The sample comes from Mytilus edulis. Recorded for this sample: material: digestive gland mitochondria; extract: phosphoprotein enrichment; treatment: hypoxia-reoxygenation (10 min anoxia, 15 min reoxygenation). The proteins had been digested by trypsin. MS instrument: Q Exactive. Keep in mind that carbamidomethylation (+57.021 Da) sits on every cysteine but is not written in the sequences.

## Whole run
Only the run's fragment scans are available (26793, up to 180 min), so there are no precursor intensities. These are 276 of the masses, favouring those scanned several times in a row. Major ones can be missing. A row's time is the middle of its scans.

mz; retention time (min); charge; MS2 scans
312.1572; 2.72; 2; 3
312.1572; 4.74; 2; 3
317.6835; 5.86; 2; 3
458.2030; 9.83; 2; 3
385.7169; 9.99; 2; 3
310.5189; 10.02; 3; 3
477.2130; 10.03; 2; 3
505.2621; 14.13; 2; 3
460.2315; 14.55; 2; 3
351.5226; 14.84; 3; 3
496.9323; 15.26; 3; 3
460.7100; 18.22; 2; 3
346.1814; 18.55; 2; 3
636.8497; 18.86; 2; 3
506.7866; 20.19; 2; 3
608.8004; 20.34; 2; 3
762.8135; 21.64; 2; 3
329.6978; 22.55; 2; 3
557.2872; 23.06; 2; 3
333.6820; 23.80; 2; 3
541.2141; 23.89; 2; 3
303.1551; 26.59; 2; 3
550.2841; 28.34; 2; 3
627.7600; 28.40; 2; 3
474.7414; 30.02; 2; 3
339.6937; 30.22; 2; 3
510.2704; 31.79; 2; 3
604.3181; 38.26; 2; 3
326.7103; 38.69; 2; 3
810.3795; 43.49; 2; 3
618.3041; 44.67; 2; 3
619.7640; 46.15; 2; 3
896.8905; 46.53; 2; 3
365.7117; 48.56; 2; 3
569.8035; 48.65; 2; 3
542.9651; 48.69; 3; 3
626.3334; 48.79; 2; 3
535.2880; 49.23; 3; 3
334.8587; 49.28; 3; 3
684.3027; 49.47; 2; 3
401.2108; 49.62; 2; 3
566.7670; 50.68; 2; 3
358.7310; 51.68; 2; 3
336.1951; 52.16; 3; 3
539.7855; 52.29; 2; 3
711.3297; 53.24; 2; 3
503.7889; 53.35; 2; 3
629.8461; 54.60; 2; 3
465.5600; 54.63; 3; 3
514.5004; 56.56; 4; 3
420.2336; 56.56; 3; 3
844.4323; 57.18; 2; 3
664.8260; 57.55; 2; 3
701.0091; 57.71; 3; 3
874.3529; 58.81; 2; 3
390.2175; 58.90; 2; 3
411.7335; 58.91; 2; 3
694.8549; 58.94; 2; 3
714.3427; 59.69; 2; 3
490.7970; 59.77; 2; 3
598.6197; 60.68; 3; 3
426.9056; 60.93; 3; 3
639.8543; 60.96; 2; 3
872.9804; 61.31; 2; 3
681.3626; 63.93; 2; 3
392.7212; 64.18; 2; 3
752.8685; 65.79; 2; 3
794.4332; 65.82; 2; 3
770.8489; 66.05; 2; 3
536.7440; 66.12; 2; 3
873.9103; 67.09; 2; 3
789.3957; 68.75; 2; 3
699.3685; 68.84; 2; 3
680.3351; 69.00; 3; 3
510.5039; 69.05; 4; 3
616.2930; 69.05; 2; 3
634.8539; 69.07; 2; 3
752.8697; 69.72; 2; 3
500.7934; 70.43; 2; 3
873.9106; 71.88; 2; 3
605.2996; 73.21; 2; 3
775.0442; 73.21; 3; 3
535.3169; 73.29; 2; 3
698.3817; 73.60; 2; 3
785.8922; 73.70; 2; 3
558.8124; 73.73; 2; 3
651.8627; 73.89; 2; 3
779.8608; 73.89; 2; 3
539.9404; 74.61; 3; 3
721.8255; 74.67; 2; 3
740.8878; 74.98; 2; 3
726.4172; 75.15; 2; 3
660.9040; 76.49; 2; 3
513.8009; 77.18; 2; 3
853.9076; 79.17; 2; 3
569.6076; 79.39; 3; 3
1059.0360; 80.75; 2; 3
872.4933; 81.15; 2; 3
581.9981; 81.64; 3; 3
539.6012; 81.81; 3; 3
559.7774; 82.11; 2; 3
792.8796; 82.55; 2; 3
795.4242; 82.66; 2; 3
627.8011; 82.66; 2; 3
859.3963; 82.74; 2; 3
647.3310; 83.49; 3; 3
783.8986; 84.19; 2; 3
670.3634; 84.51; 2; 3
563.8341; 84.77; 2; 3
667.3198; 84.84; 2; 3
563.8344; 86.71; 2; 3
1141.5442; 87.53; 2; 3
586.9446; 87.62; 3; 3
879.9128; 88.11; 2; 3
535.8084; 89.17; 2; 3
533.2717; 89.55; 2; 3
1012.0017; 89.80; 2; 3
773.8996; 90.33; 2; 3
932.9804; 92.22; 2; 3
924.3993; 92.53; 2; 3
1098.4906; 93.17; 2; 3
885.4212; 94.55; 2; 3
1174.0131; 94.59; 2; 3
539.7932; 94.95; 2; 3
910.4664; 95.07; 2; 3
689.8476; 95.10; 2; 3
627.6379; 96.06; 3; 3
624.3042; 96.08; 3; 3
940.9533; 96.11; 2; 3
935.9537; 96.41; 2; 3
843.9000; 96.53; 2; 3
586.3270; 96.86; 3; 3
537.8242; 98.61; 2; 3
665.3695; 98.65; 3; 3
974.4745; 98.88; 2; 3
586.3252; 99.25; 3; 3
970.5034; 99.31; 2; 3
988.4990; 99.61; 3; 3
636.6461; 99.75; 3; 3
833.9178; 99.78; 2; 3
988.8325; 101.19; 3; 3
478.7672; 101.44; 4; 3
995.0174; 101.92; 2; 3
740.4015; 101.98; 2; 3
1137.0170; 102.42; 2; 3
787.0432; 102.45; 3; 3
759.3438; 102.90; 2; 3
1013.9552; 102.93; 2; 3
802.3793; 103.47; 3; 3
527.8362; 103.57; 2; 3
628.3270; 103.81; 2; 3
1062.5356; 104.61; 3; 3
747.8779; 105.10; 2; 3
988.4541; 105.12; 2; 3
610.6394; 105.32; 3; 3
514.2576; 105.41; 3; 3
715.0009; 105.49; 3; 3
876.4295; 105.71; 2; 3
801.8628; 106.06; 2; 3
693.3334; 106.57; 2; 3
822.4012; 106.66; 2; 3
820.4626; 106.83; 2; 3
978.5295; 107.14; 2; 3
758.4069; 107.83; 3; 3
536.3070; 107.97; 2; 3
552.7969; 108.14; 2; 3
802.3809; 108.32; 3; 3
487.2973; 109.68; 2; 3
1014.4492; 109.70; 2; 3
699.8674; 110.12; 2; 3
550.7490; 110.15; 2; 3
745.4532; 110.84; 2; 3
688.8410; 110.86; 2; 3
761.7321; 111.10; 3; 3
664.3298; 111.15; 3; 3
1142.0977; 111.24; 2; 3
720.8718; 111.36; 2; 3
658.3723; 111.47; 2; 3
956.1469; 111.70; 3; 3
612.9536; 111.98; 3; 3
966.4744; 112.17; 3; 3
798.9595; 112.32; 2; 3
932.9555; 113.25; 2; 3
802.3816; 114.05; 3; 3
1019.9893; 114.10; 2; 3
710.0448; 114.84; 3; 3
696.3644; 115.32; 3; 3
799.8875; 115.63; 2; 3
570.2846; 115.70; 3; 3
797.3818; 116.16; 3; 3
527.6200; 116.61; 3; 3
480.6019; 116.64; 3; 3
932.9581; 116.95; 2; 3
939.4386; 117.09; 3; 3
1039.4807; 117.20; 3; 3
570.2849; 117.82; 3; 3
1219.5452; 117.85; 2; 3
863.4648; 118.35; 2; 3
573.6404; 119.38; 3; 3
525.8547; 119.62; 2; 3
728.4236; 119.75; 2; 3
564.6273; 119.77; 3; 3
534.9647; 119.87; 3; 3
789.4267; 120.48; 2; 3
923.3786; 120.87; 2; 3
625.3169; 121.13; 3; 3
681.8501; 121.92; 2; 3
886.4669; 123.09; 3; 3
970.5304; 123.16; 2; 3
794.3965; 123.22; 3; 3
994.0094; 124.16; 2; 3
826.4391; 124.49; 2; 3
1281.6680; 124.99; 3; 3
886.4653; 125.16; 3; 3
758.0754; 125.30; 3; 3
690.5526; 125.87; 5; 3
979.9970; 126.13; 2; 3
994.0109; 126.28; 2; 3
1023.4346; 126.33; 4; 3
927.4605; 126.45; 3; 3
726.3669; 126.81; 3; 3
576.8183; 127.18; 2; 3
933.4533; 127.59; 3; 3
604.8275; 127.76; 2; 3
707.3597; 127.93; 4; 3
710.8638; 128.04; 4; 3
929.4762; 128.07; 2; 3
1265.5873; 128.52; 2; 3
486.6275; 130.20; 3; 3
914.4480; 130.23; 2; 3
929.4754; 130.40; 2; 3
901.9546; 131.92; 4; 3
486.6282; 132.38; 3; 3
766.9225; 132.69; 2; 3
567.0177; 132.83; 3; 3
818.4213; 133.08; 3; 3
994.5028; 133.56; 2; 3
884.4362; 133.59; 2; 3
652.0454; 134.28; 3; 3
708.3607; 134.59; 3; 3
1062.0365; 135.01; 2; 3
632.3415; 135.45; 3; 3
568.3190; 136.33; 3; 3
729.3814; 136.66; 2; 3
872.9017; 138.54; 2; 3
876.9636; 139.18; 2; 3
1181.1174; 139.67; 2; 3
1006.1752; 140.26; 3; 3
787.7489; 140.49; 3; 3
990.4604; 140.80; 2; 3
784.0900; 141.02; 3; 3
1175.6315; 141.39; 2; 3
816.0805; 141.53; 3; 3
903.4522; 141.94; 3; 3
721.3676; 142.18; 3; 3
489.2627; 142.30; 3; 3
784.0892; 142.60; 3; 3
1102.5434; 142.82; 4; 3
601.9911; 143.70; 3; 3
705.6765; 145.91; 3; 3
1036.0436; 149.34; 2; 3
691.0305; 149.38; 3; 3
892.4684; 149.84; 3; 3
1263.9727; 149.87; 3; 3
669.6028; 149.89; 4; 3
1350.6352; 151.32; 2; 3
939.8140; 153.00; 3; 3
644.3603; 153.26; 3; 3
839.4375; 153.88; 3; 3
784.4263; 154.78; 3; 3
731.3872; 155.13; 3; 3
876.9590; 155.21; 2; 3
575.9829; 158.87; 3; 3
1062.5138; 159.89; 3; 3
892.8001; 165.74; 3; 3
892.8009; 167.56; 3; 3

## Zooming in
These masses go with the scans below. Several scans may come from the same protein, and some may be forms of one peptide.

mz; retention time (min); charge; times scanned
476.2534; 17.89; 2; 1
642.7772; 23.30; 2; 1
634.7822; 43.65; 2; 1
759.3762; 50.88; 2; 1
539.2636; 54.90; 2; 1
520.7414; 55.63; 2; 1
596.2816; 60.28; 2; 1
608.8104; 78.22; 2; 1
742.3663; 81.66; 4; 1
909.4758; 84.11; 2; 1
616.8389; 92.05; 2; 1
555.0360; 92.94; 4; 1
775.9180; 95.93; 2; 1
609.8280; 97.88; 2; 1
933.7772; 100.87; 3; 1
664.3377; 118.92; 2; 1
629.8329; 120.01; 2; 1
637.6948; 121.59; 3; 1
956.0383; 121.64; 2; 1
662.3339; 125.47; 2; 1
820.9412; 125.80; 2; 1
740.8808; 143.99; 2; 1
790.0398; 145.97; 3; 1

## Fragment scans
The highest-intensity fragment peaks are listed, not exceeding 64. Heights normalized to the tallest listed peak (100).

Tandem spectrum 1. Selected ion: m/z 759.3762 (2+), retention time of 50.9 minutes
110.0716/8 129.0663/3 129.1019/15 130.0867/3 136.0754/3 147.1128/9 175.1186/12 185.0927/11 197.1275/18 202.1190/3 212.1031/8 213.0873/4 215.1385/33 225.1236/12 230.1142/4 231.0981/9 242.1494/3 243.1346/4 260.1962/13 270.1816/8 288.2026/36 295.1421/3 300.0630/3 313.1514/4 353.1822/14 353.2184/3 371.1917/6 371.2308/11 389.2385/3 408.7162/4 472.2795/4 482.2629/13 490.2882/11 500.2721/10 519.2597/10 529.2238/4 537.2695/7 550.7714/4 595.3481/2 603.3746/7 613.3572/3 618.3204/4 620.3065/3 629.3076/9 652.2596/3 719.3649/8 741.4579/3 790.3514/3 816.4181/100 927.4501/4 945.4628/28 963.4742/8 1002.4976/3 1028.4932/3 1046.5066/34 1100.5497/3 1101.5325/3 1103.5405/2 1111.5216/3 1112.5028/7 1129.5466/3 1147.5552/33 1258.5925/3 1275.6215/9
Call: EIQTTEPTSQDLR, confident, 99%
Source protein: ADP-ribosylation factor GTPase-activating protein AGD12,Probable ADP-ribosylation factor GTPase-activating protein AGD13 (MEDL_34579, A0A8S3ST70)
Explained peaks: 175.1186 y1, 202.1190 int(QT-CO), 212.1031 int(QT-H2O), 213.0873 int(TE-H2O), 215.1385 a2, 225.1236 b2-H2O, 230.1142 int(QT), 231.0981 int(TE), 242.1494 int(IQ), 243.1346 b2, 288.2026 y2, 353.1822 b3-H2O, 371.1917 b3, 408.7162 y7^2+, 529.2238 int(PTSQD), 618.3204 y5, 629.3076 y11-H2O^2+, 719.3649 y6, 816.4181 y7, 927.4501 y8-H2O, 945.4628 y8, 1028.4932 y9-H2O, 1046.5066 y9, 1129.5466 y10-H2O, 1147.5552 y10, 1258.5925 y11-NH3, 1275.6215 y11

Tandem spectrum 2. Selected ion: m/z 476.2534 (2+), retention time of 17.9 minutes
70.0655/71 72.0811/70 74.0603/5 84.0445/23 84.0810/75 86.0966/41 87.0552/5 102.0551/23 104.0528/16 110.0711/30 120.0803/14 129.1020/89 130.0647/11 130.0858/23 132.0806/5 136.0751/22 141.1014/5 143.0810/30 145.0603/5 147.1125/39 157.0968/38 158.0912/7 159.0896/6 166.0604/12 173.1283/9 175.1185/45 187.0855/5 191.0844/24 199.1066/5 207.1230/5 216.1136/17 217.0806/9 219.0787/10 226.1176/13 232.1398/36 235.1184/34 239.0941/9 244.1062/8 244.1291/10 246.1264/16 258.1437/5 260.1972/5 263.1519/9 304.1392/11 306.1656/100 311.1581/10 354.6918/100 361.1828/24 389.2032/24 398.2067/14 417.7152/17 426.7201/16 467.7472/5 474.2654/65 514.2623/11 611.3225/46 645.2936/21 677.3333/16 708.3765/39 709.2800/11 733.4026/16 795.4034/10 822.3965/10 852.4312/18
Call: VGSPHLEGR, confident, 99%
Source protein: ABCC9 (MEDL_63828, A0A8S3VBW3)
Explained peaks: 70.0655 immonium P, 72.0811 immonium V, 84.0445 immonium E-H2O, 86.0966 immonium L/I, 102.0551 immonium E, 110.0711 immonium H, 129.1020 a2, 145.0603 int(GS), 157.0968 b2, 158.0912 y1-NH3, 175.1185 y1, 207.1230 int(PH-CO), 226.1176 b3-H2O, 232.1398 y2, 235.1184 int(PH), 244.1291 b3, 306.1656 y5^2+, 354.6918 y6^2+, 361.1828 y3, 398.2067 y7^2+, 417.7152 y8-H2O^2+, 426.7201 y8^2+, 474.2654 y4, 611.3225 y5, 708.3765 y6, 795.4034 y7, 852.4312 y8

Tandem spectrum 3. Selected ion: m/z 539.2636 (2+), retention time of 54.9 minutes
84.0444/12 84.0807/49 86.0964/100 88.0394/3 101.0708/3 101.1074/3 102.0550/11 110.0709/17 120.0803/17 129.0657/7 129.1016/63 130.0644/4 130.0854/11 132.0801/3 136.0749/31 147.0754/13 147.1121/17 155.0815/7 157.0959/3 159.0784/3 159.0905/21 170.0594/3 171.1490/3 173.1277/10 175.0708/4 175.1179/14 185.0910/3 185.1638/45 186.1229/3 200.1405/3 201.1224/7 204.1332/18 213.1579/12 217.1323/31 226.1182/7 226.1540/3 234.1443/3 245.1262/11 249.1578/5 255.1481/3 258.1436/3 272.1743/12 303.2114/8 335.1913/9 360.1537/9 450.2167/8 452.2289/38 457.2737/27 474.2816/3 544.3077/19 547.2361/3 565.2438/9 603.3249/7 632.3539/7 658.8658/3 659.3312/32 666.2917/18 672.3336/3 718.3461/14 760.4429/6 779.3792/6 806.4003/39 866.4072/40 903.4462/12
Call: SSPFDSPGVGK, confident, 99%
Source protein: E3 ubiquitin-protein ligase CBL (MEDL_9530, A0A8S3QJ78)
Explained peaks: 84.0807 immonium K-NH3, 88.0394 immonium D, 101.1074 immonium K, 120.0803 immonium F, 129.1016 y1-H2O, 130.0854 y1-NH3, 147.0754 a2, 147.1121 y1, 175.0708 b2, 186.1229 y2-H2O, 204.1332 y2, 360.1537 int(PFD), 452.2289 y9^2+, 457.2737 y5, 544.3077 y6, 659.3312 y7, 806.4003 y8, 903.4462 y9
Likely interfering peptide: VISLTDDTSK [z=2] - 213.1579 b2, 234.1443 y2, 335.1913 y3, 450.2167 y4, 565.2438 y5, 666.2917 y6, 779.3792 y7, 866.4072 y8

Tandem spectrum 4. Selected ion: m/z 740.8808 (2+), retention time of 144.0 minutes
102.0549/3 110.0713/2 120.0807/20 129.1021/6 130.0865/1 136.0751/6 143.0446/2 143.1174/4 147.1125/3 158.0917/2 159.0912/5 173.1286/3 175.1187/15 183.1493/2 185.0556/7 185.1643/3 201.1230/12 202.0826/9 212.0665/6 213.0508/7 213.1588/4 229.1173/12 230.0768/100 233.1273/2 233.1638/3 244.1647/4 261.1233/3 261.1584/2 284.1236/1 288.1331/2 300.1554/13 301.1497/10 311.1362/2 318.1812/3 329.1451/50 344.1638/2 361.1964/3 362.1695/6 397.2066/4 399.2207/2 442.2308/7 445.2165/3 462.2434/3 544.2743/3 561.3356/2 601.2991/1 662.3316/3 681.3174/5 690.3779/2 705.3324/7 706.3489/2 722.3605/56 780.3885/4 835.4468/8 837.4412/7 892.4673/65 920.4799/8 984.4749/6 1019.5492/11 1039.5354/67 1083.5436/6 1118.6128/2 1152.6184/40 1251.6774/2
Call: DNVLFGLPYTWR, confident, 99%
Source protein: ABCC9 (MEDL_63828, A0A8S3VBW3)
Explained peaks: 120.0807 immonium F, 136.0751 immonium Y, 158.0917 y1-NH3, 159.0912 immonium W, 175.1187 y1, 185.1643 int(VL-CO), 202.0826 a2, 212.0665 b2-H2O, 213.0508 b2-NH3, 213.1588 int(VL), 230.0768 b2, 233.1273 int(PY-CO), 233.1638 int(LF-CO), 261.1233 int(PY), 261.1584 int(LF), 288.1331 int(TW), 301.1497 a3, 311.1362 b3-H2O, 318.1812 int(LFG), 329.1451 b3, 361.1964 y2, 362.1695 int(PYT), 442.2308 b4, 445.2165 y3-NH3, 462.2434 y3, 705.3324 y5-NH3, 722.3605 y5, 835.4468 y6, 892.4673 y7, 1039.5354 y8, 1152.6184 y9, 1251.6774 y10

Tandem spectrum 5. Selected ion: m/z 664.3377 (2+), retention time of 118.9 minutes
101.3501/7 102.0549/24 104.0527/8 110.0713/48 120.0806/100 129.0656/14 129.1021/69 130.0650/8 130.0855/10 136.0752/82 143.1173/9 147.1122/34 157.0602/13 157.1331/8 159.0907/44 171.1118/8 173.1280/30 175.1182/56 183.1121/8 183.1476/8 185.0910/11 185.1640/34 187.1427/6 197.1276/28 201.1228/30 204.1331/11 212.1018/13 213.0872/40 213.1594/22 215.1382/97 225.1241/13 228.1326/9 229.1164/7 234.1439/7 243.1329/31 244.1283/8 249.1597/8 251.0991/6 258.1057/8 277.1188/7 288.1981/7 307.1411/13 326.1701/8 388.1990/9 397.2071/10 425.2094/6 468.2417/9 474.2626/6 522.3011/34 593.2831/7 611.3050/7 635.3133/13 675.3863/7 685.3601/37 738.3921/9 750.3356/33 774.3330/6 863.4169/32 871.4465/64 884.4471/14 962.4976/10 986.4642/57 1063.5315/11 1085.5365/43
Call: EIVDWYYAIR, confident, 99%
Source protein: ADP-ribosylation factor GTPase-activating protein AGD12,Probable ADP-ribosylation factor GTPase-activating protein AGD13 (MEDL_34579, A0A8S3ST70)
Explained peaks: 102.0549 a1, 136.0752 immonium Y, 159.0907 immonium W, 175.1182 y1, 185.1640 int(IV-CO), 213.1594 int(IV), 215.1382 a2, 225.1241 b2-H2O, 243.1329 b2, 288.1981 y2, 522.3011 y4, 685.3601 y5, 871.4465 y6, 986.4642 y7, 1085.5365 y8

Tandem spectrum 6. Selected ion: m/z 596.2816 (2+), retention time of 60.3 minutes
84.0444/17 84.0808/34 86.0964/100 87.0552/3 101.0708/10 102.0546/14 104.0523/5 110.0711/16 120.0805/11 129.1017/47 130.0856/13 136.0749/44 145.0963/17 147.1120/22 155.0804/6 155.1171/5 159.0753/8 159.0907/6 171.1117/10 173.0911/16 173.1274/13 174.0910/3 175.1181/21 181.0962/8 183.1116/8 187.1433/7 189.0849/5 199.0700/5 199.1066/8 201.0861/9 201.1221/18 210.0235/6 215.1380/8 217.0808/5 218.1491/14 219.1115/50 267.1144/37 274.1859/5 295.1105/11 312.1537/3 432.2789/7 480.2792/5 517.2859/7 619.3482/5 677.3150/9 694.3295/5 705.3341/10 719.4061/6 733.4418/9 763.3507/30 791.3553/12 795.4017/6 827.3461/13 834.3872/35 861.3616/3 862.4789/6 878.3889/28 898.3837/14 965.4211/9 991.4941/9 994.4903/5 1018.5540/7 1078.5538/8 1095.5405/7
Call: EAISNCGWVR, confident, 99%
Source protein: SH3BP2 (MEDL_64307, A0A8S3V4Z8)
Explained peaks: 84.0444 immonium E-H2O, 86.0964 immonium L/I, 87.0552 immonium N, 102.0546 a1, 159.0907 immonium W, 173.0911 a2, 175.1181 y1, 201.0861 b2, 274.1859 y2, 517.2859 y4, 677.3150 y5, 791.3553 y6, 861.3616 y7-NH3, 878.3889 y7

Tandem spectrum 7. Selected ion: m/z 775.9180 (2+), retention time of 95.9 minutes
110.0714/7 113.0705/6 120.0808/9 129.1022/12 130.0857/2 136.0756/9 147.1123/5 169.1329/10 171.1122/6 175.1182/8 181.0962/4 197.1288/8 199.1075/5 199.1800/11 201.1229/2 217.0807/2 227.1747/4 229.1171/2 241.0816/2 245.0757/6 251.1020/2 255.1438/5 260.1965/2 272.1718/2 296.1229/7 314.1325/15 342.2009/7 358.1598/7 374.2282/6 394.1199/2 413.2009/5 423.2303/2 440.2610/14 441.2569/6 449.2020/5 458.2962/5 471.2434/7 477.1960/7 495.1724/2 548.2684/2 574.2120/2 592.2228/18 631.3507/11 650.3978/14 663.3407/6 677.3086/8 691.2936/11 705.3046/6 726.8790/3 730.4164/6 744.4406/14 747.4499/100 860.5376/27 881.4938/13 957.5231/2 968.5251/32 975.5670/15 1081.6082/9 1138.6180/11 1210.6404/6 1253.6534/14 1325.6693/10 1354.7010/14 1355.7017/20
Call: VPTDYDLPPLPAPR, confident, 99%
Source protein: E3 ubiquitin-protein ligase CBL (MEDL_9530, A0A8S3QJ78)
Explained peaks: 136.0756 immonium Y, 169.1329 a2, 171.1122 int(PT-CO), 175.1182 y1, 181.0962 int(PT-H2O), 197.1288 b2, 199.1075 int(PT), 201.1229 int(DL-CO), 217.0807 int(TD), 229.1171 int(DL), 255.1438 y2-NH3, 272.1718 y2, 296.1229 int(PTD-H2O), 314.1325 int(PTD), 374.2282 y7^2+, 413.2009 b4, 423.2303 y4-NH3, 440.2610 y4, 477.1960 int(PTDY), 495.1724 int(TDYD), 592.2228 int(PTDYD), 650.3978 y6, 691.2936 b6, 705.3046 int(PTDYDL), 730.4164 y7-NH3, 747.4499 y7, 860.5376 y8, 975.5670 y9, 1138.6180 y10, 1253.6534 y11, 1354.7010 y12, 1355.7017 y12 isotope

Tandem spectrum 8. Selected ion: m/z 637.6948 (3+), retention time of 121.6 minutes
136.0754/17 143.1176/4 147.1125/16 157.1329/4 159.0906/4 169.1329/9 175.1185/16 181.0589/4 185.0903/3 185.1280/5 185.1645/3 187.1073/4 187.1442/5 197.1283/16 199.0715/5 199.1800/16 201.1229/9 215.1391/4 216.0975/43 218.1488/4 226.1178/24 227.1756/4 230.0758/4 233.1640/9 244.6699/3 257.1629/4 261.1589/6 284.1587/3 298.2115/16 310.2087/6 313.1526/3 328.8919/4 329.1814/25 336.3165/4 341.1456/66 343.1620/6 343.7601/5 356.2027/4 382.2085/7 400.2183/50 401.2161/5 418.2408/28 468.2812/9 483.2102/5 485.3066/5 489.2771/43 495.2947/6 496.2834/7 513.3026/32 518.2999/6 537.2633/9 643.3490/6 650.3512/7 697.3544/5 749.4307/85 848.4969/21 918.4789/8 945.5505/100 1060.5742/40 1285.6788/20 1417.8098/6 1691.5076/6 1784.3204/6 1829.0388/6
Call: SQLAIIPQDPVLFAGSVR, confident, 99%
Source protein: ABCC9 (MEDL_63828, A0A8S3VBW3)
Explained peaks: 157.1329 int(LA-CO), 169.1329 int(PV-CO), 175.1185 y1, 185.1280 int(LA), 187.1073 int(SV), 197.1283 int(PV), 199.0715 b2-NH3, 199.1800 int(II-CO), 216.0975 b2, 226.1178 int(PQ), 227.1756 int(II), 233.1640 int(LF-CO), 257.1629 y2-NH3, 261.1589 int(LF), 298.2115 int(LAI), 329.1814 b3, 341.1456 int(PQD), 382.2085 b4-H2O, 400.2183 b4, 401.2161 y4-NH3, 418.2408 y4, 485.3066 a5, 489.2771 y5, 495.2947 b5-H2O, 513.3026 b5, 537.2633 int(PQDPV), 643.3490 y12^2+, 650.3512 int(PQDPVL), 749.4307 y7, 848.4969 y8, 945.5505 y9, 1060.5742 y10, 1285.6788 y12

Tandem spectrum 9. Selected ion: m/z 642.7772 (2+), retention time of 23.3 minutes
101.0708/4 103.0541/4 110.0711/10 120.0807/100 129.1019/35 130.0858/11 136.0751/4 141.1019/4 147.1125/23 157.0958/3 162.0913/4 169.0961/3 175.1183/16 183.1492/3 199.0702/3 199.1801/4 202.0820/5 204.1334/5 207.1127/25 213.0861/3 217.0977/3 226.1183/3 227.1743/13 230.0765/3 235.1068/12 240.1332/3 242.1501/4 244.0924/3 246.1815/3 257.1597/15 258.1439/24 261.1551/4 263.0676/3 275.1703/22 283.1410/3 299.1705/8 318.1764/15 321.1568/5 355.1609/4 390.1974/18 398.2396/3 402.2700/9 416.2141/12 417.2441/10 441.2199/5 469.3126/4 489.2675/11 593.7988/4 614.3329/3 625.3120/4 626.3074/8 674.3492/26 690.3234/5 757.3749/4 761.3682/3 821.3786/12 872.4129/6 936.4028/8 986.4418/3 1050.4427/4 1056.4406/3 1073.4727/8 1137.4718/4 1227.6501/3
Call: FSNDM[Oxidation]GQVDQK, confident, 99%
Source protein: ABCC9 (MEDL_63828, A0A8S3VBW3)
Explained peaks: 101.0708 immonium Q, 120.0807 immonium F, 129.1019 y1-H2O, 130.0858 y1-NH3, 147.1125 y1, 202.0820 int(SN), 207.1127 a2, 217.0977 b2-H2O, 230.0765 int(ND), 235.1068 b2, 244.0924 int(DQ), 257.1597 y2-H2O, 258.1439 y2-NH3, 263.0676 int(DM[Oxidation]), 275.1703 y2, 321.1568 a3, 390.1974 y3, 489.2675 y4, 674.3492 y6, 821.3786 y7, 872.4129 y8-CH4SO, 936.4028 y8, 1050.4427 y9, 1137.4718 y10

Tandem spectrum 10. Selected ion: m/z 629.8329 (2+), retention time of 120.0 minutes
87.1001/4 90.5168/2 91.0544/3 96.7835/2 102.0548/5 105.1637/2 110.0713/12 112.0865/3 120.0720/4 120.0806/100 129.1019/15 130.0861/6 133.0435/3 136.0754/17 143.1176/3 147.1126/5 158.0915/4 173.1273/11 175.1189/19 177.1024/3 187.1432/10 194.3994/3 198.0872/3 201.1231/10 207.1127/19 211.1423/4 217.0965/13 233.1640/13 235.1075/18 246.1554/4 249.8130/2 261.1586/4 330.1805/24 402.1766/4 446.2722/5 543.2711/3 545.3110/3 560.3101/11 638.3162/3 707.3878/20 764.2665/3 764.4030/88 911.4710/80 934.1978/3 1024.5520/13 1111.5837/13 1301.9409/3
Call: FSLFGFNTVAR, confident, 99%
Source protein: SH3BP2 (MEDL_64307, A0A8S3V4Z8)
Explained peaks: 112.0865 immonium R-NH3, 120.0806 immonium F, 158.0915 y1-NH3, 173.1273 int(SL-CO), 175.1189 y1, 201.1231 int(SL), 207.1127 a2, 217.0965 b2-H2O, 233.1640 int(LF-CO), 235.1075 b2, 246.1554 y2, 261.1586 int(LF), 330.1805 b3-H2O, 446.2722 y4, 560.3101 y5, 707.3878 y6, 764.4030 y7, 911.4710 y8, 1024.5520 y9, 1111.5837 y10

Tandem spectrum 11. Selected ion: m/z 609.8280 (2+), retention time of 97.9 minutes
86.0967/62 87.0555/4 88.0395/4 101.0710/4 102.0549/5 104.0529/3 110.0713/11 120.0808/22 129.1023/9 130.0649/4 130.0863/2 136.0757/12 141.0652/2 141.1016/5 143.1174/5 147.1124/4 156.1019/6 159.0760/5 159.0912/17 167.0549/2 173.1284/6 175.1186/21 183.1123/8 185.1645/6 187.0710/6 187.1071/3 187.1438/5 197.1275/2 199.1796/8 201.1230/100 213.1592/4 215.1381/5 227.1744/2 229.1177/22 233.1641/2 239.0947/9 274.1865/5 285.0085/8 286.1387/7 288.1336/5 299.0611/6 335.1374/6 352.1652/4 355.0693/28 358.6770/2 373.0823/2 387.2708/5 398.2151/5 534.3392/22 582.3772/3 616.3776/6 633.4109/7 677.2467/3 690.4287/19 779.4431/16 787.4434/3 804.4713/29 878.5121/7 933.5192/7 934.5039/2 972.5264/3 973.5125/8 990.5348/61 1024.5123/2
Call: DIGENGVFLVR, confident, 99%
Source protein: SH3BP2 (MEDL_64307, A0A8S3V4Z8)
Explained peaks: 86.0967 immonium L/I, 87.0555 immonium N, 88.0395 a1, 102.0549 immonium E, 120.0808 immonium F, 159.0760 int(GE-CO), 175.1186 y1, 185.1645 int(LV-CO), 187.0710 int(GE), 201.1230 a2, 213.1592 int(LV), 229.1177 b2, 274.1865 y2, 286.1387 b3, 387.2708 y3, 534.3392 y4, 616.3776 y5-NH3, 633.4109 y5, 690.4287 y6, 787.4434 y7-NH3, 804.4713 y7, 933.5192 y8, 972.5264 y9-H2O, 973.5125 y9-NH3, 990.5348 y9

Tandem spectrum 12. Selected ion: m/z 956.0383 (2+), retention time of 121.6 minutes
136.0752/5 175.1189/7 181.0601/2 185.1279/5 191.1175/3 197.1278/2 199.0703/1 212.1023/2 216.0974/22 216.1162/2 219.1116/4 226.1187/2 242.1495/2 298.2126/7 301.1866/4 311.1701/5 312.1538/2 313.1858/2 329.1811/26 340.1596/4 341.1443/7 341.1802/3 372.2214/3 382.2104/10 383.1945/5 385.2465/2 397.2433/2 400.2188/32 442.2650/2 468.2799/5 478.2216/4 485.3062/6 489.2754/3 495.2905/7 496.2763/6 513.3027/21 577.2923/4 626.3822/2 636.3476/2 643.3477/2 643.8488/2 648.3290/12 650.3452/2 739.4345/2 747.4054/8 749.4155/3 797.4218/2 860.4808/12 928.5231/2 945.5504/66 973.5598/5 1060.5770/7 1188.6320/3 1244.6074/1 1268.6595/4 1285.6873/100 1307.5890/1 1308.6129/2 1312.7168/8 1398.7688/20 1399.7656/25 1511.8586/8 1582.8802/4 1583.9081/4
The same neutral mass as scan 8, at another charge and at about the same time. The peaks in common include scan 8's b4, b5, y1, y5, y9, y10, y12 and y12^2+.
Call: SQLAIIPQDPVLFAGSVR, confident, 99%
Source protein: ABCC9 (MEDL_63828, A0A8S3VBW3)
Explained peaks: 175.1189 y1, 185.1279 int(LA), 191.1175 int(FA-CO), 197.1278 int(PV), 199.0703 b2-NH3, 216.0974 b2, 219.1116 int(FA), 226.1187 int(PQ), 242.1495 int(QL), 298.2126 int(LAI), 301.1866 a3, 311.1701 b3-H2O, 312.1538 b3-NH3, 313.1858 int(QLA), 329.1811 b3, 341.1443 int(PQD), 372.2214 a4, 382.2104 b4-H2O, 383.1945 b4-NH3, 400.2188 b4, 485.3062 a5, 489.2754 y5, 495.2905 b5-H2O, 496.2763 b5-NH3, 513.3027 b5, 626.3822 b6, 636.3476 y6, 643.3477 y12^2+, 643.8488 y12^2+ isotope, 650.3452 int(PQDPVL), 928.5231 y9-NH3, 945.5504 y9, 1060.5770 y10, 1188.6320 y11, 1268.6595 y12-NH3, 1285.6873 y12, 1398.7688 y13, 1399.7656 y13 isotope, 1511.8586 y14, 1582.8802 y15

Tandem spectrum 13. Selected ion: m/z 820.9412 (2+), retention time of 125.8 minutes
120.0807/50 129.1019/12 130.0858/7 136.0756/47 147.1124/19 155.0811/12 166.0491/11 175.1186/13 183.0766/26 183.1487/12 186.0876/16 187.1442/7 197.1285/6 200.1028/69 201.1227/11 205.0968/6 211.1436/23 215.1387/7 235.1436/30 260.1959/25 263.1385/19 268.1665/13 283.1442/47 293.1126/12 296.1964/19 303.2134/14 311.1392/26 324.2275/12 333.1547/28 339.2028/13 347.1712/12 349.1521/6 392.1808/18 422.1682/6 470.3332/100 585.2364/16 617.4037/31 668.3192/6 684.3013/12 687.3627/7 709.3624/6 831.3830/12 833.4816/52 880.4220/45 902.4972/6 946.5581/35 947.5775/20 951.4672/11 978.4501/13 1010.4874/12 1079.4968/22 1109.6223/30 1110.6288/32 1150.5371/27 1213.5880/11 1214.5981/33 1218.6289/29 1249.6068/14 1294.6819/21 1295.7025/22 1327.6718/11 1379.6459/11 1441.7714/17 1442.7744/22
Call: AQFGQYLSEFPLIK, confident, 99%
Source protein: Complex I assembly factor ACAD9, mitochondrial (MEDL_4068, A0A8S3PXC1)
Explained peaks: 120.0807 immonium F, 129.1019 y1-H2O, 130.0858 y1-NH3, 136.0756 immonium Y, 147.1124 y1, 183.0766 b2-NH3, 183.1487 int(PL-CO), 186.0876 int(GQ), 200.1028 b2, 201.1227 int(LS), 205.0968 int(FG), 211.1436 int(PL), 260.1959 y2, 324.2275 int(PLI), 333.1547 int(QFG), 347.1712 b3, 349.1521 int(GQY), 470.3332 y4, 617.4037 y5, 833.4816 y7, 946.5581 y8, 1109.6223 y9, 1110.6288 y9 isotope, 1441.7714 y12, 1442.7744 y12 isotope

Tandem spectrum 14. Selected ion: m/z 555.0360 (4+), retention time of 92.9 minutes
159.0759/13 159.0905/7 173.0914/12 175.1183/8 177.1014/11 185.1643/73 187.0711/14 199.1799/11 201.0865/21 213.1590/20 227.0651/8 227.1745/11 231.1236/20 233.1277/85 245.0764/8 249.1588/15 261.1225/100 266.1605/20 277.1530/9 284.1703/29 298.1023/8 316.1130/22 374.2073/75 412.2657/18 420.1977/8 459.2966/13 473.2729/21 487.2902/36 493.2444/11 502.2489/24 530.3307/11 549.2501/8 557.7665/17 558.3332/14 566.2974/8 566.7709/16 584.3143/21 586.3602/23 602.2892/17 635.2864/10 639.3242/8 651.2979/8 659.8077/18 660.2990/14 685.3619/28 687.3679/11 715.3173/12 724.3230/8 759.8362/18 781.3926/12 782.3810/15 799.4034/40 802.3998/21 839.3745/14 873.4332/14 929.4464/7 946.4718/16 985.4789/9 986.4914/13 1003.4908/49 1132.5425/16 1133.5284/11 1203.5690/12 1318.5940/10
Call: VIPYLLAEDAEGFNTGDKHK, confident, 99%
Source protein: ABCC9 (MEDL_63828, A0A8S3VBW3)
Explained peaks: 159.0759 int(TG), 173.0914 int(AE-CO), 185.1643 a2, 187.0711 int(DA), 199.1799 int(LL-CO), 201.0865 int(AE), 213.1590 b2, 227.0651 int(ED-H2O), 227.1745 int(LL), 233.1277 int(PY-CO), 245.0764 int(ED), 249.1588 int(YL-CO), 261.1225 int(PY), 266.1605 y2-H2O, 277.1530 int(YL), 284.1703 y2, 298.1023 int(AED-H2O), 316.1130 int(AED), 374.2073 int(IPY), 412.2657 y3, 473.2729 b4, 487.2902 int(IPYL), 493.2444 y9-H2O^2+, 502.2489 y9^2+, 557.7665 y10-H2O^2+, 566.2974 y5-H2O, 566.7709 y10^2+, 584.3143 y5, 586.3602 b5, 602.2892 y11^2+, 659.8077 y12^2+, 685.3619 y6, 687.3679 int(PYLLAE), 715.3173 y13-H2O^2+, 724.3230 y13^2+, 759.8362 y14^2+, 781.3926 y7-H2O, 782.3810 y7-NH3, 799.4034 y7, 929.4464 y8-NH3, 946.4718 y8, 985.4789 y9-H2O, 1003.4908 y9, 1132.5425 y10, 1203.5690 y11, 1318.5940 y12

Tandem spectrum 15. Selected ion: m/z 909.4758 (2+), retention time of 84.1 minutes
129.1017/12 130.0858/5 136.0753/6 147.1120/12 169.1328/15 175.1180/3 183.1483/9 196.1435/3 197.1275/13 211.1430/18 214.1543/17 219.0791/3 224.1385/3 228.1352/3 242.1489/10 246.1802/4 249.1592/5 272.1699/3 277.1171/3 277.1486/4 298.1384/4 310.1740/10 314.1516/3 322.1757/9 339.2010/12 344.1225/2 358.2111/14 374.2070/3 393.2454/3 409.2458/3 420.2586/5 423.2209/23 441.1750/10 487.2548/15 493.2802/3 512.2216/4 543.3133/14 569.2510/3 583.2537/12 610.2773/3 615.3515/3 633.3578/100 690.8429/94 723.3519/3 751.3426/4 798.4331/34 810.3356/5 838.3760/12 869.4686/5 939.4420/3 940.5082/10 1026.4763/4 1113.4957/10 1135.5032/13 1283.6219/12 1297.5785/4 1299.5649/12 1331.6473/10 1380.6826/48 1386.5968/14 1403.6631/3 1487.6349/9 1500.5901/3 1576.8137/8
Call: QLPVPPMDAAPASPAEVK, confident, 99%
Source protein: SH2 domain-containing protein (MEDL_4658, A0A8S3PZY1)
Explained peaks: 129.1017 y1-H2O, 130.0858 y1-NH3, 147.1120 y1, 169.1328 int(PV-CO), 183.1483 int(LP-CO), 197.1275 int(PV), 211.1430 int(LP), 214.1543 a2, 224.1385 b2-H2O, 242.1489 b2, 246.1802 y2, 298.1384 int(PAE), 322.1757 b3-NH3, 339.2010 b3, 420.2586 b4-H2O, 543.3133 y5, 583.2537 int(PPMDAA), 615.3515 b6-NH3, 690.8429 y14^2+, 798.4331 y8, 869.4686 y9, 940.5082 y10, 1283.6219 y13, 1380.6826 y14, 1576.8137 y16

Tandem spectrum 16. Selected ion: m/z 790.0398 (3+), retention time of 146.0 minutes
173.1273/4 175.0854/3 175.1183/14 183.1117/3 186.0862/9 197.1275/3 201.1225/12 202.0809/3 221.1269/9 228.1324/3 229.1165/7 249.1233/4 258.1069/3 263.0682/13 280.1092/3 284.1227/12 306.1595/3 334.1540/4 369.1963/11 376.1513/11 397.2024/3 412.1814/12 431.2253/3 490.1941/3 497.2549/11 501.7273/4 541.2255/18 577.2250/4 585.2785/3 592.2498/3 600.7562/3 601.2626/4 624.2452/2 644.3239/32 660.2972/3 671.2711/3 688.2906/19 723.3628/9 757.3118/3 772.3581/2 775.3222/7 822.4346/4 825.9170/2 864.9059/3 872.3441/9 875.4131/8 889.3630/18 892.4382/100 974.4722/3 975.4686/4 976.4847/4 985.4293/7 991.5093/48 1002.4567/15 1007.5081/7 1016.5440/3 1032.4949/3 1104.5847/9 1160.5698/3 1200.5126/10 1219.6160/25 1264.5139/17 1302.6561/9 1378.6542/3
Call: PGEQEFSNLM[Oxidation]DLVTFFQGHR, confident, 99%
Source protein: SH2 domain-containing protein (MEDL_4658, A0A8S3PZY1)
Explained peaks: 173.1273 int(VT-CO), 175.1183 y1, 183.1117 int(VT-H2O), 186.0862 int(QG), 201.1225 int(VT), 202.0809 int(SN), 221.1269 int(TF-CO), 228.1324 int(NL), 229.1165 int(DL), 249.1233 int(TF), 258.1069 int(EQ), 263.0682 int(M[Oxidation]D), 284.1227 b3, 369.1963 y3, 376.1513 int(LM[Oxidation]D), 412.1814 b4, 490.1941 int(NLM[Oxidation]D), 497.2549 y4, 541.2255 b5, 644.3239 y5, 660.2972 a6, 671.2711 b6-NH3, 688.2906 b6, 757.3118 b7-H2O, 775.3222 b7, 872.3441 b8-NH3, 875.4131 y7-NH3, 889.3630 b8, 892.4382 y7, 974.4722 y8-NH3, 975.4686 y8-NH3 isotope, 985.4293 b9-NH3, 991.5093 y8, 1002.4567 b9, 1104.5847 y9, 1200.5126 b11-CH4SO, 1219.6160 y10, 1264.5139 b11, 1302.6561 y11-CH4SO

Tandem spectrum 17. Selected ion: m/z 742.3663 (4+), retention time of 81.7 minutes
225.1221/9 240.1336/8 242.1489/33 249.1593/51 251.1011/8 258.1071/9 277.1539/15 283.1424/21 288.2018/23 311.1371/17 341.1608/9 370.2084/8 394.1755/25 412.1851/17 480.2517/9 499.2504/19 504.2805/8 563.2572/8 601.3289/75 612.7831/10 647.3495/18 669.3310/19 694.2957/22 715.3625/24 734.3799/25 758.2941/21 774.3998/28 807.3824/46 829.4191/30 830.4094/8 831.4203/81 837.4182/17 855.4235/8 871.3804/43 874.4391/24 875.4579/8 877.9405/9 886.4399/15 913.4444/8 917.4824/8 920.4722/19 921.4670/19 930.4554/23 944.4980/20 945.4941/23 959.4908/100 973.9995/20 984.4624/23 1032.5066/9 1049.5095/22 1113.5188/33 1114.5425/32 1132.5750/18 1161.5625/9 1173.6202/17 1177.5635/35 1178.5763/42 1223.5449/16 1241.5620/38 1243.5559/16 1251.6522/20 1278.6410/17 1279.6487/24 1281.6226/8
Call: none found

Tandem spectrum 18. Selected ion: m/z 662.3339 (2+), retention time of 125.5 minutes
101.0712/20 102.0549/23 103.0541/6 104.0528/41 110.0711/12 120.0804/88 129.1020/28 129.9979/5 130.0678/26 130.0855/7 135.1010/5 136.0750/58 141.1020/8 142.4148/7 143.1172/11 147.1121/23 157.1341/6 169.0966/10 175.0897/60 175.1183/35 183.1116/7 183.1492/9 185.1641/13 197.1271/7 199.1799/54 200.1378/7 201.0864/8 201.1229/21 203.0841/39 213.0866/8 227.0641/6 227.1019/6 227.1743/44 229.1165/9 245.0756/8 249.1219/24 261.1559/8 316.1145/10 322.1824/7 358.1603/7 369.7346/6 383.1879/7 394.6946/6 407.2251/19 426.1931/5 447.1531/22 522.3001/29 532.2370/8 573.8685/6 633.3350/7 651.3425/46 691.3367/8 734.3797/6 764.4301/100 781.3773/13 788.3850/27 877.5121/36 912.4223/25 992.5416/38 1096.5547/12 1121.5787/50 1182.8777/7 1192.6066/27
Call: MAEDILETFVR, confident, 99%
Source protein: E3 ubiquitin-protein ligase CBL (MEDL_9530, A0A8S3QJ78)
Explained peaks: 102.0549 immonium E, 104.0528 immonium M, 120.0804 immonium F, 175.0897 a2, 175.1183 y1, 199.1799 int(IL-CO), 201.0864 int(AE), 201.1229 int(DI-CO), 203.0841 b2, 227.0641 int(ED-H2O), 227.1743 int(IL), 229.1165 int(DI), 245.0756 int(ED), 249.1219 int(TF), 316.1145 int(AED), 358.1603 int(EDI), 447.1531 b4, 522.3001 y4, 633.3350 y5-H2O, 651.3425 y5, 764.4301 y6, 877.5121 y7, 992.5416 y8, 1121.5787 y9, 1192.6066 y10

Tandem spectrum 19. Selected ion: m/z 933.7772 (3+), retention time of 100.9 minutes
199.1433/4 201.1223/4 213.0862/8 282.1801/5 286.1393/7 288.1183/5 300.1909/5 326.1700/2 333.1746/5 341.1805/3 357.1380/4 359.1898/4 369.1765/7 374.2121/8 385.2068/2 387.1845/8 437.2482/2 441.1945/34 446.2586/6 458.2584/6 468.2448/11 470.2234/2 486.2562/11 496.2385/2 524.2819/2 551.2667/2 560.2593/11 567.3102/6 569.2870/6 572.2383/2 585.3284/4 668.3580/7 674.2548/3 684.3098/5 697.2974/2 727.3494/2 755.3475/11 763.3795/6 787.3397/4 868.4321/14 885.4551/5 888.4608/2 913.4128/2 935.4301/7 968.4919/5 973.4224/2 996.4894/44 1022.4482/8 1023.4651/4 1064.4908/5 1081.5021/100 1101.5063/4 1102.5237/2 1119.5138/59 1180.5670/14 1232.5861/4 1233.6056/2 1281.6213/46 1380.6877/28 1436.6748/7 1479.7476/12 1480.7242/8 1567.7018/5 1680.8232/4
Call: SVIHSCALQPDLDMLPSGDSTEIGEK, confident, 99%
Source protein: ABCC9 (MEDL_63828, A0A8S3VBW3)
Explained peaks: 282.1801 b3-H2O, 300.1909 b3, 326.1700 int(PDL), 333.1746 y3, 357.1380 int(PSGD), 369.1765 b7-H2O^2+, 437.2482 b4, 441.1945 int(PDLD), 446.2586 y4, 524.2819 b5, 560.2593 y11^2+, 572.2383 int(PDLDM), 684.3098 b6, 727.3494 a7, 755.3475 b7, 763.3795 y7, 868.4321 b8, 935.4301 y9, 968.4919 a9, 996.4894 b9, 1022.4482 y10, 1101.5063 y11-H2O, 1119.5138 y11, 1232.5861 y12, 1436.6748 b13, 1567.7018 b14

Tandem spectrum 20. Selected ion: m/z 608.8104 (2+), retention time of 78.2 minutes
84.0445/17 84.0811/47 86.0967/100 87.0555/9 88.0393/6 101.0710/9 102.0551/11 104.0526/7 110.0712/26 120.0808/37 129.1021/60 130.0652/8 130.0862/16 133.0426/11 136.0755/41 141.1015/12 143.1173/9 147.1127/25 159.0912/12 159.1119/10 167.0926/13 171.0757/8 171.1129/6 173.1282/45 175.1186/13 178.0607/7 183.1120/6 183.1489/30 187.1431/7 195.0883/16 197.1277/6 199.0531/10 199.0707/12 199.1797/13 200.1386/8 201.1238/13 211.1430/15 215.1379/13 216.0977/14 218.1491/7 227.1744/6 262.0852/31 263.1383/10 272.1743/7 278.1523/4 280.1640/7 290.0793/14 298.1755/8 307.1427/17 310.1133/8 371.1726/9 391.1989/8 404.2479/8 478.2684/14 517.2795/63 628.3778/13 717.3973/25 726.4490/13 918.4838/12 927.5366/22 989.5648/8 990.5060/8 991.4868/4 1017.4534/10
Call: CEPISIPLCK, fairly confident, 90%
Source protein: FZD1_7 (MEDL_68453, A0A8S3VPJ7)
Explained peaks: 84.0445 immonium E-H2O, 84.0811 immonium K-NH3, 86.0967 immonium L/I, 102.0551 immonium E, 129.1021 y1-H2O, 130.0862 y1-NH3, 133.0426 a1, 147.1127 y1, 262.0852 a2, 280.1640 int(PIS-H2O), 290.0793 b2, 298.1755 int(PIS), 307.1427 y2, 371.1726 int(PLC), 517.2795 y4, 717.3973 y6, 927.5366 y8

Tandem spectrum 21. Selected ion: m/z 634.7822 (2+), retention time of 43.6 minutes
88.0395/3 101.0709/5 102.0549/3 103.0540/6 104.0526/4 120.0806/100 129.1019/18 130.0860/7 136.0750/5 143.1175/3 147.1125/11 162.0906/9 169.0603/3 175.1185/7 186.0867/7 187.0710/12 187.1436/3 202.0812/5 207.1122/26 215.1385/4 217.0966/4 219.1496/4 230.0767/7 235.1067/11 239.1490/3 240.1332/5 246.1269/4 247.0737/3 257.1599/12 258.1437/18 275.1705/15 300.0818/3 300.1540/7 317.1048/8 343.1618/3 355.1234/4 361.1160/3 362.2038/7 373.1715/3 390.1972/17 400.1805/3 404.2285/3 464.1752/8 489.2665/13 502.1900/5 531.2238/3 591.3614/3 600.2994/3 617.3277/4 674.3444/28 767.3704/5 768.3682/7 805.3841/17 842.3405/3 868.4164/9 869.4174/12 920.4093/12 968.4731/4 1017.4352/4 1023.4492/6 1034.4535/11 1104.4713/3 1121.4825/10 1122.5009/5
Relative to scan 9, this peptide measures about 15.99 Da lighter. The peaks in common include that scan's b2, y1, y2, y3, y4 and y6. Moved by the same mass: scan 9's y7 to 805.3841, y8 to 920.4093, y9 to 1034.4535, y10 to 1121.4825.
Call: FSNDMGQVDQK, confident, 99%
Source protein: ABCC9 (MEDL_63828, A0A8S3VBW3)
Explained peaks: 88.0395 immonium D, 101.0709 immonium Q, 104.0526 immonium M, 120.0806 immonium F, 129.1019 y1-H2O, 130.0860 y1-NH3, 147.1125 y1, 186.0867 int(GQ), 202.0812 int(SN), 207.1122 a2, 217.0966 b2-H2O, 230.0767 int(ND), 235.1067 b2, 247.0737 int(DM), 257.1599 y2-H2O, 258.1437 y2-NH3, 275.1705 y2, 343.1618 int(QVD), 361.1160 int(NDM), 373.1715 y3-NH3, 390.1972 y3, 400.1805 int(GQVD), 464.1752 b4, 489.2665 y4, 600.2994 y5-NH3, 617.3277 y5, 674.3444 y6, 805.3841 y7, 920.4093 y8, 1017.4352 y9-NH3, 1034.4535 y9, 1121.4825 y10

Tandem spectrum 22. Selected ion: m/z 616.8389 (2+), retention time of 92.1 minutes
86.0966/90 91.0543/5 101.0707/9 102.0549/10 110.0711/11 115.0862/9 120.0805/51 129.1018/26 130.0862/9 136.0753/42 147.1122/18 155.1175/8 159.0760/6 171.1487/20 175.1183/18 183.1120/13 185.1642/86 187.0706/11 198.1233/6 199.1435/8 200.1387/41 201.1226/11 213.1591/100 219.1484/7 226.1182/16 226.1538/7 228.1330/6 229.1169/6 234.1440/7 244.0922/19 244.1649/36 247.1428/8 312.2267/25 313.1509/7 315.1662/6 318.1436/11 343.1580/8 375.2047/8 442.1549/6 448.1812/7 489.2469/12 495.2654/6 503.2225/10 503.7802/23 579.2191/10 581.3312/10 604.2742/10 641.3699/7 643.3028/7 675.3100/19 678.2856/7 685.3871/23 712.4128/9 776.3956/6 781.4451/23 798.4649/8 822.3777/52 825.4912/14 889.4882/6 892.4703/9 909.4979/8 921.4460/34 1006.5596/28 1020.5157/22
Call: VLVVFADNMPK, confident, 99%
Source protein: SH3BP2 (MEDL_64307, A0A8S3V4Z8)
Explained peaks: 86.0966 immonium L/I, 120.0805 immonium F, 129.1018 y1-H2O, 130.0862 y1-NH3, 147.1122 y1, 159.0760 int(AD-CO), 171.1487 int(VV-CO), 185.1642 a2, 187.0706 int(AD), 199.1435 int(VV), 213.1591 b2, 219.1484 int(VF-CO), 226.1538 y2-H2O, 244.1649 y2, 247.1428 int(VF), 312.2267 b3, 375.2047 y3, 448.1812 int(FADN), 489.2469 y4, 604.2742 y5, 675.3100 y6, 822.3777 y7, 921.4460 y8, 1020.5157 y9

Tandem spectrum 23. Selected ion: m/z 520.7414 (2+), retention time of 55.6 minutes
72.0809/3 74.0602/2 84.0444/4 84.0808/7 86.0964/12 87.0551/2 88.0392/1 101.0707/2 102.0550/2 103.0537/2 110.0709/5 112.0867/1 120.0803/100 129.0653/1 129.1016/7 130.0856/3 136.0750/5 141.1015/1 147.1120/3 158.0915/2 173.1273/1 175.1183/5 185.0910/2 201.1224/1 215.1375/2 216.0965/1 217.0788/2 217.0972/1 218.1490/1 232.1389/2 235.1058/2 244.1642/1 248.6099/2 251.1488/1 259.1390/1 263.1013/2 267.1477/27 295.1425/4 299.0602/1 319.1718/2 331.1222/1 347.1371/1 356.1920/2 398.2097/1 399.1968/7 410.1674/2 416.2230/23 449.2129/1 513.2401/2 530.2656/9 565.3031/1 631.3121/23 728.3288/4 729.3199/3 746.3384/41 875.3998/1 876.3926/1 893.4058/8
Call: FFDTNPSGR, confident, 99%
Source protein: ABCC9 (MEDL_63828, A0A8S3VBW3)
Explained peaks: 74.0602 immonium T, 87.0551 immonium N, 88.0392 immonium D, 112.0867 immonium R-NH3, 120.0803 immonium F, 158.0915 y1-NH3, 175.1183 y1, 185.0910 int(PS), 216.0965 int(TN), 217.0788 int(DT), 232.1389 y2, 235.1058 int(FD-CO), 263.1013 int(FD), 267.1477 a2, 295.1425 b2, 319.1718 y3, 331.1222 int(DTN), 398.2097 y4-H2O, 399.1968 y4-NH3, 410.1674 b3, 416.2230 y4, 513.2401 y5-NH3, 530.2656 y5, 631.3121 y6, 728.3288 y7-H2O, 746.3384 y7, 875.3998 y8-H2O, 893.4058 y8

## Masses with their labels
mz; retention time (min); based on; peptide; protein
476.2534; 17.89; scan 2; VGSPHLEGR; ABCC9 (A0A8S3VBW3)
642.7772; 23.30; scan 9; FSNDM[Oxidation]GQVDQK; ABCC9 (A0A8S3VBW3)
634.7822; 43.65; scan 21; FSNDMGQVDQK; ABCC9 (A0A8S3VBW3)
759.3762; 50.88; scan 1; EIQTTEPTSQDLR; ADP-ribosylation factor GTPase-activating protein AGD12,Probable ADP-ribosylation factor GTPase-activating protein AGD13 (A0A8S3ST70)
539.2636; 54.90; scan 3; SSPFDSPGVGK; E3 ubiquitin-protein ligase CBL (A0A8S3QJ78)
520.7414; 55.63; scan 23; FFDTNPSGR; ABCC9 (A0A8S3VBW3)
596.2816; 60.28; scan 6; EAISNCGWVR; SH3BP2 (A0A8S3V4Z8)
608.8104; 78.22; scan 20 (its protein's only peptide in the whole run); CEPISIPLCK; FZD1_7 (A0A8S3VPJ7) (rests on one peptide)
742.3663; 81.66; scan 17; unknown; -
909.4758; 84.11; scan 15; QLPVPPMDAAPASPAEVK; SH2 domain-containing protein (A0A8S3PZY1)
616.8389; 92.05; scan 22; VLVVFADNMPK; SH3BP2 (A0A8S3V4Z8)
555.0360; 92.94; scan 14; VIPYLLAEDAEGFNTGDKHK; ABCC9 (A0A8S3VBW3)
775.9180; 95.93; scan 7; VPTDYDLPPLPAPR; E3 ubiquitin-protein ligase CBL (A0A8S3QJ78)
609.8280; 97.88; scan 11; DIGENGVFLVR; SH3BP2 (A0A8S3V4Z8)
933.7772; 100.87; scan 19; SVIHSCALQPDLDMLPSGDSTEIGEK; ABCC9 (A0A8S3VBW3)
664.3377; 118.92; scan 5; EIVDWYYAIR; ADP-ribosylation factor GTPase-activating protein AGD12,Probable ADP-ribosylation factor GTPase-activating protein AGD13 (A0A8S3ST70)
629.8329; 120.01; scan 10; FSLFGFNTVAR; SH3BP2 (A0A8S3V4Z8)
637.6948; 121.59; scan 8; SQLAIIPQDPVLFAGSVR; ABCC9 (A0A8S3VBW3)
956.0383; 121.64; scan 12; SQLAIIPQDPVLFAGSVR; ABCC9 (A0A8S3VBW3)
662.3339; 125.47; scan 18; MAEDILETFVR; E3 ubiquitin-protein ligase CBL (A0A8S3QJ78)
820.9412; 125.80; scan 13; AQFGQYLSEFPLIK; Complex I assembly factor ACAD9, mitochondrial (A0A8S3PXC1)
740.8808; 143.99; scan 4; DNVLFGLPYTWR; ABCC9 (A0A8S3VBW3)
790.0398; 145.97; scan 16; PGEQEFSNLM[Oxidation]DLVTFFQGHR; SH2 domain-containing protein (A0A8S3PZY1)

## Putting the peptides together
- Scans 1 and 5: 2 peptides of ADP-ribosylation factor GTPase-activating protein AGD12,Probable ADP-ribosylation factor GTPase-activating protein AGD13 (MEDL_34579, A0A8S3ST70). These scans cover residues 192-201 and 326-338 of its 351 residues.
- Scans 2, 4, 8, 9, 12, 14, 19, 21 and 23: 7 peptides of ABCC9 (MEDL_63828, A0A8S3VBW3). These scans cover residues 552-571, 776-787, 791-816, 945-953, 1152-1160, 1165-1175 and 1458-1475 of its 1622 residues.
- Scans 3, 7 and 18: 3 peptides of E3 ubiquitin-protein ligase CBL (MEDL_9530, A0A8S3QJ78). These scans cover residues 289-299, 432-445 and 517-527 of its 528 residues.
- Scans 6, 10, 11 and 22: 4 peptides of SH3BP2 (MEDL_64307, A0A8S3V4Z8). These scans cover residues 23-32, 72-82, 348-358 and 366-376 of its 429 residues.
- Scans 15 and 16: 2 peptides of SH2 domain-containing protein (MEDL_4658, A0A8S3PZY1). These scans cover residues 160-177 and 267-286 of its 302 residues.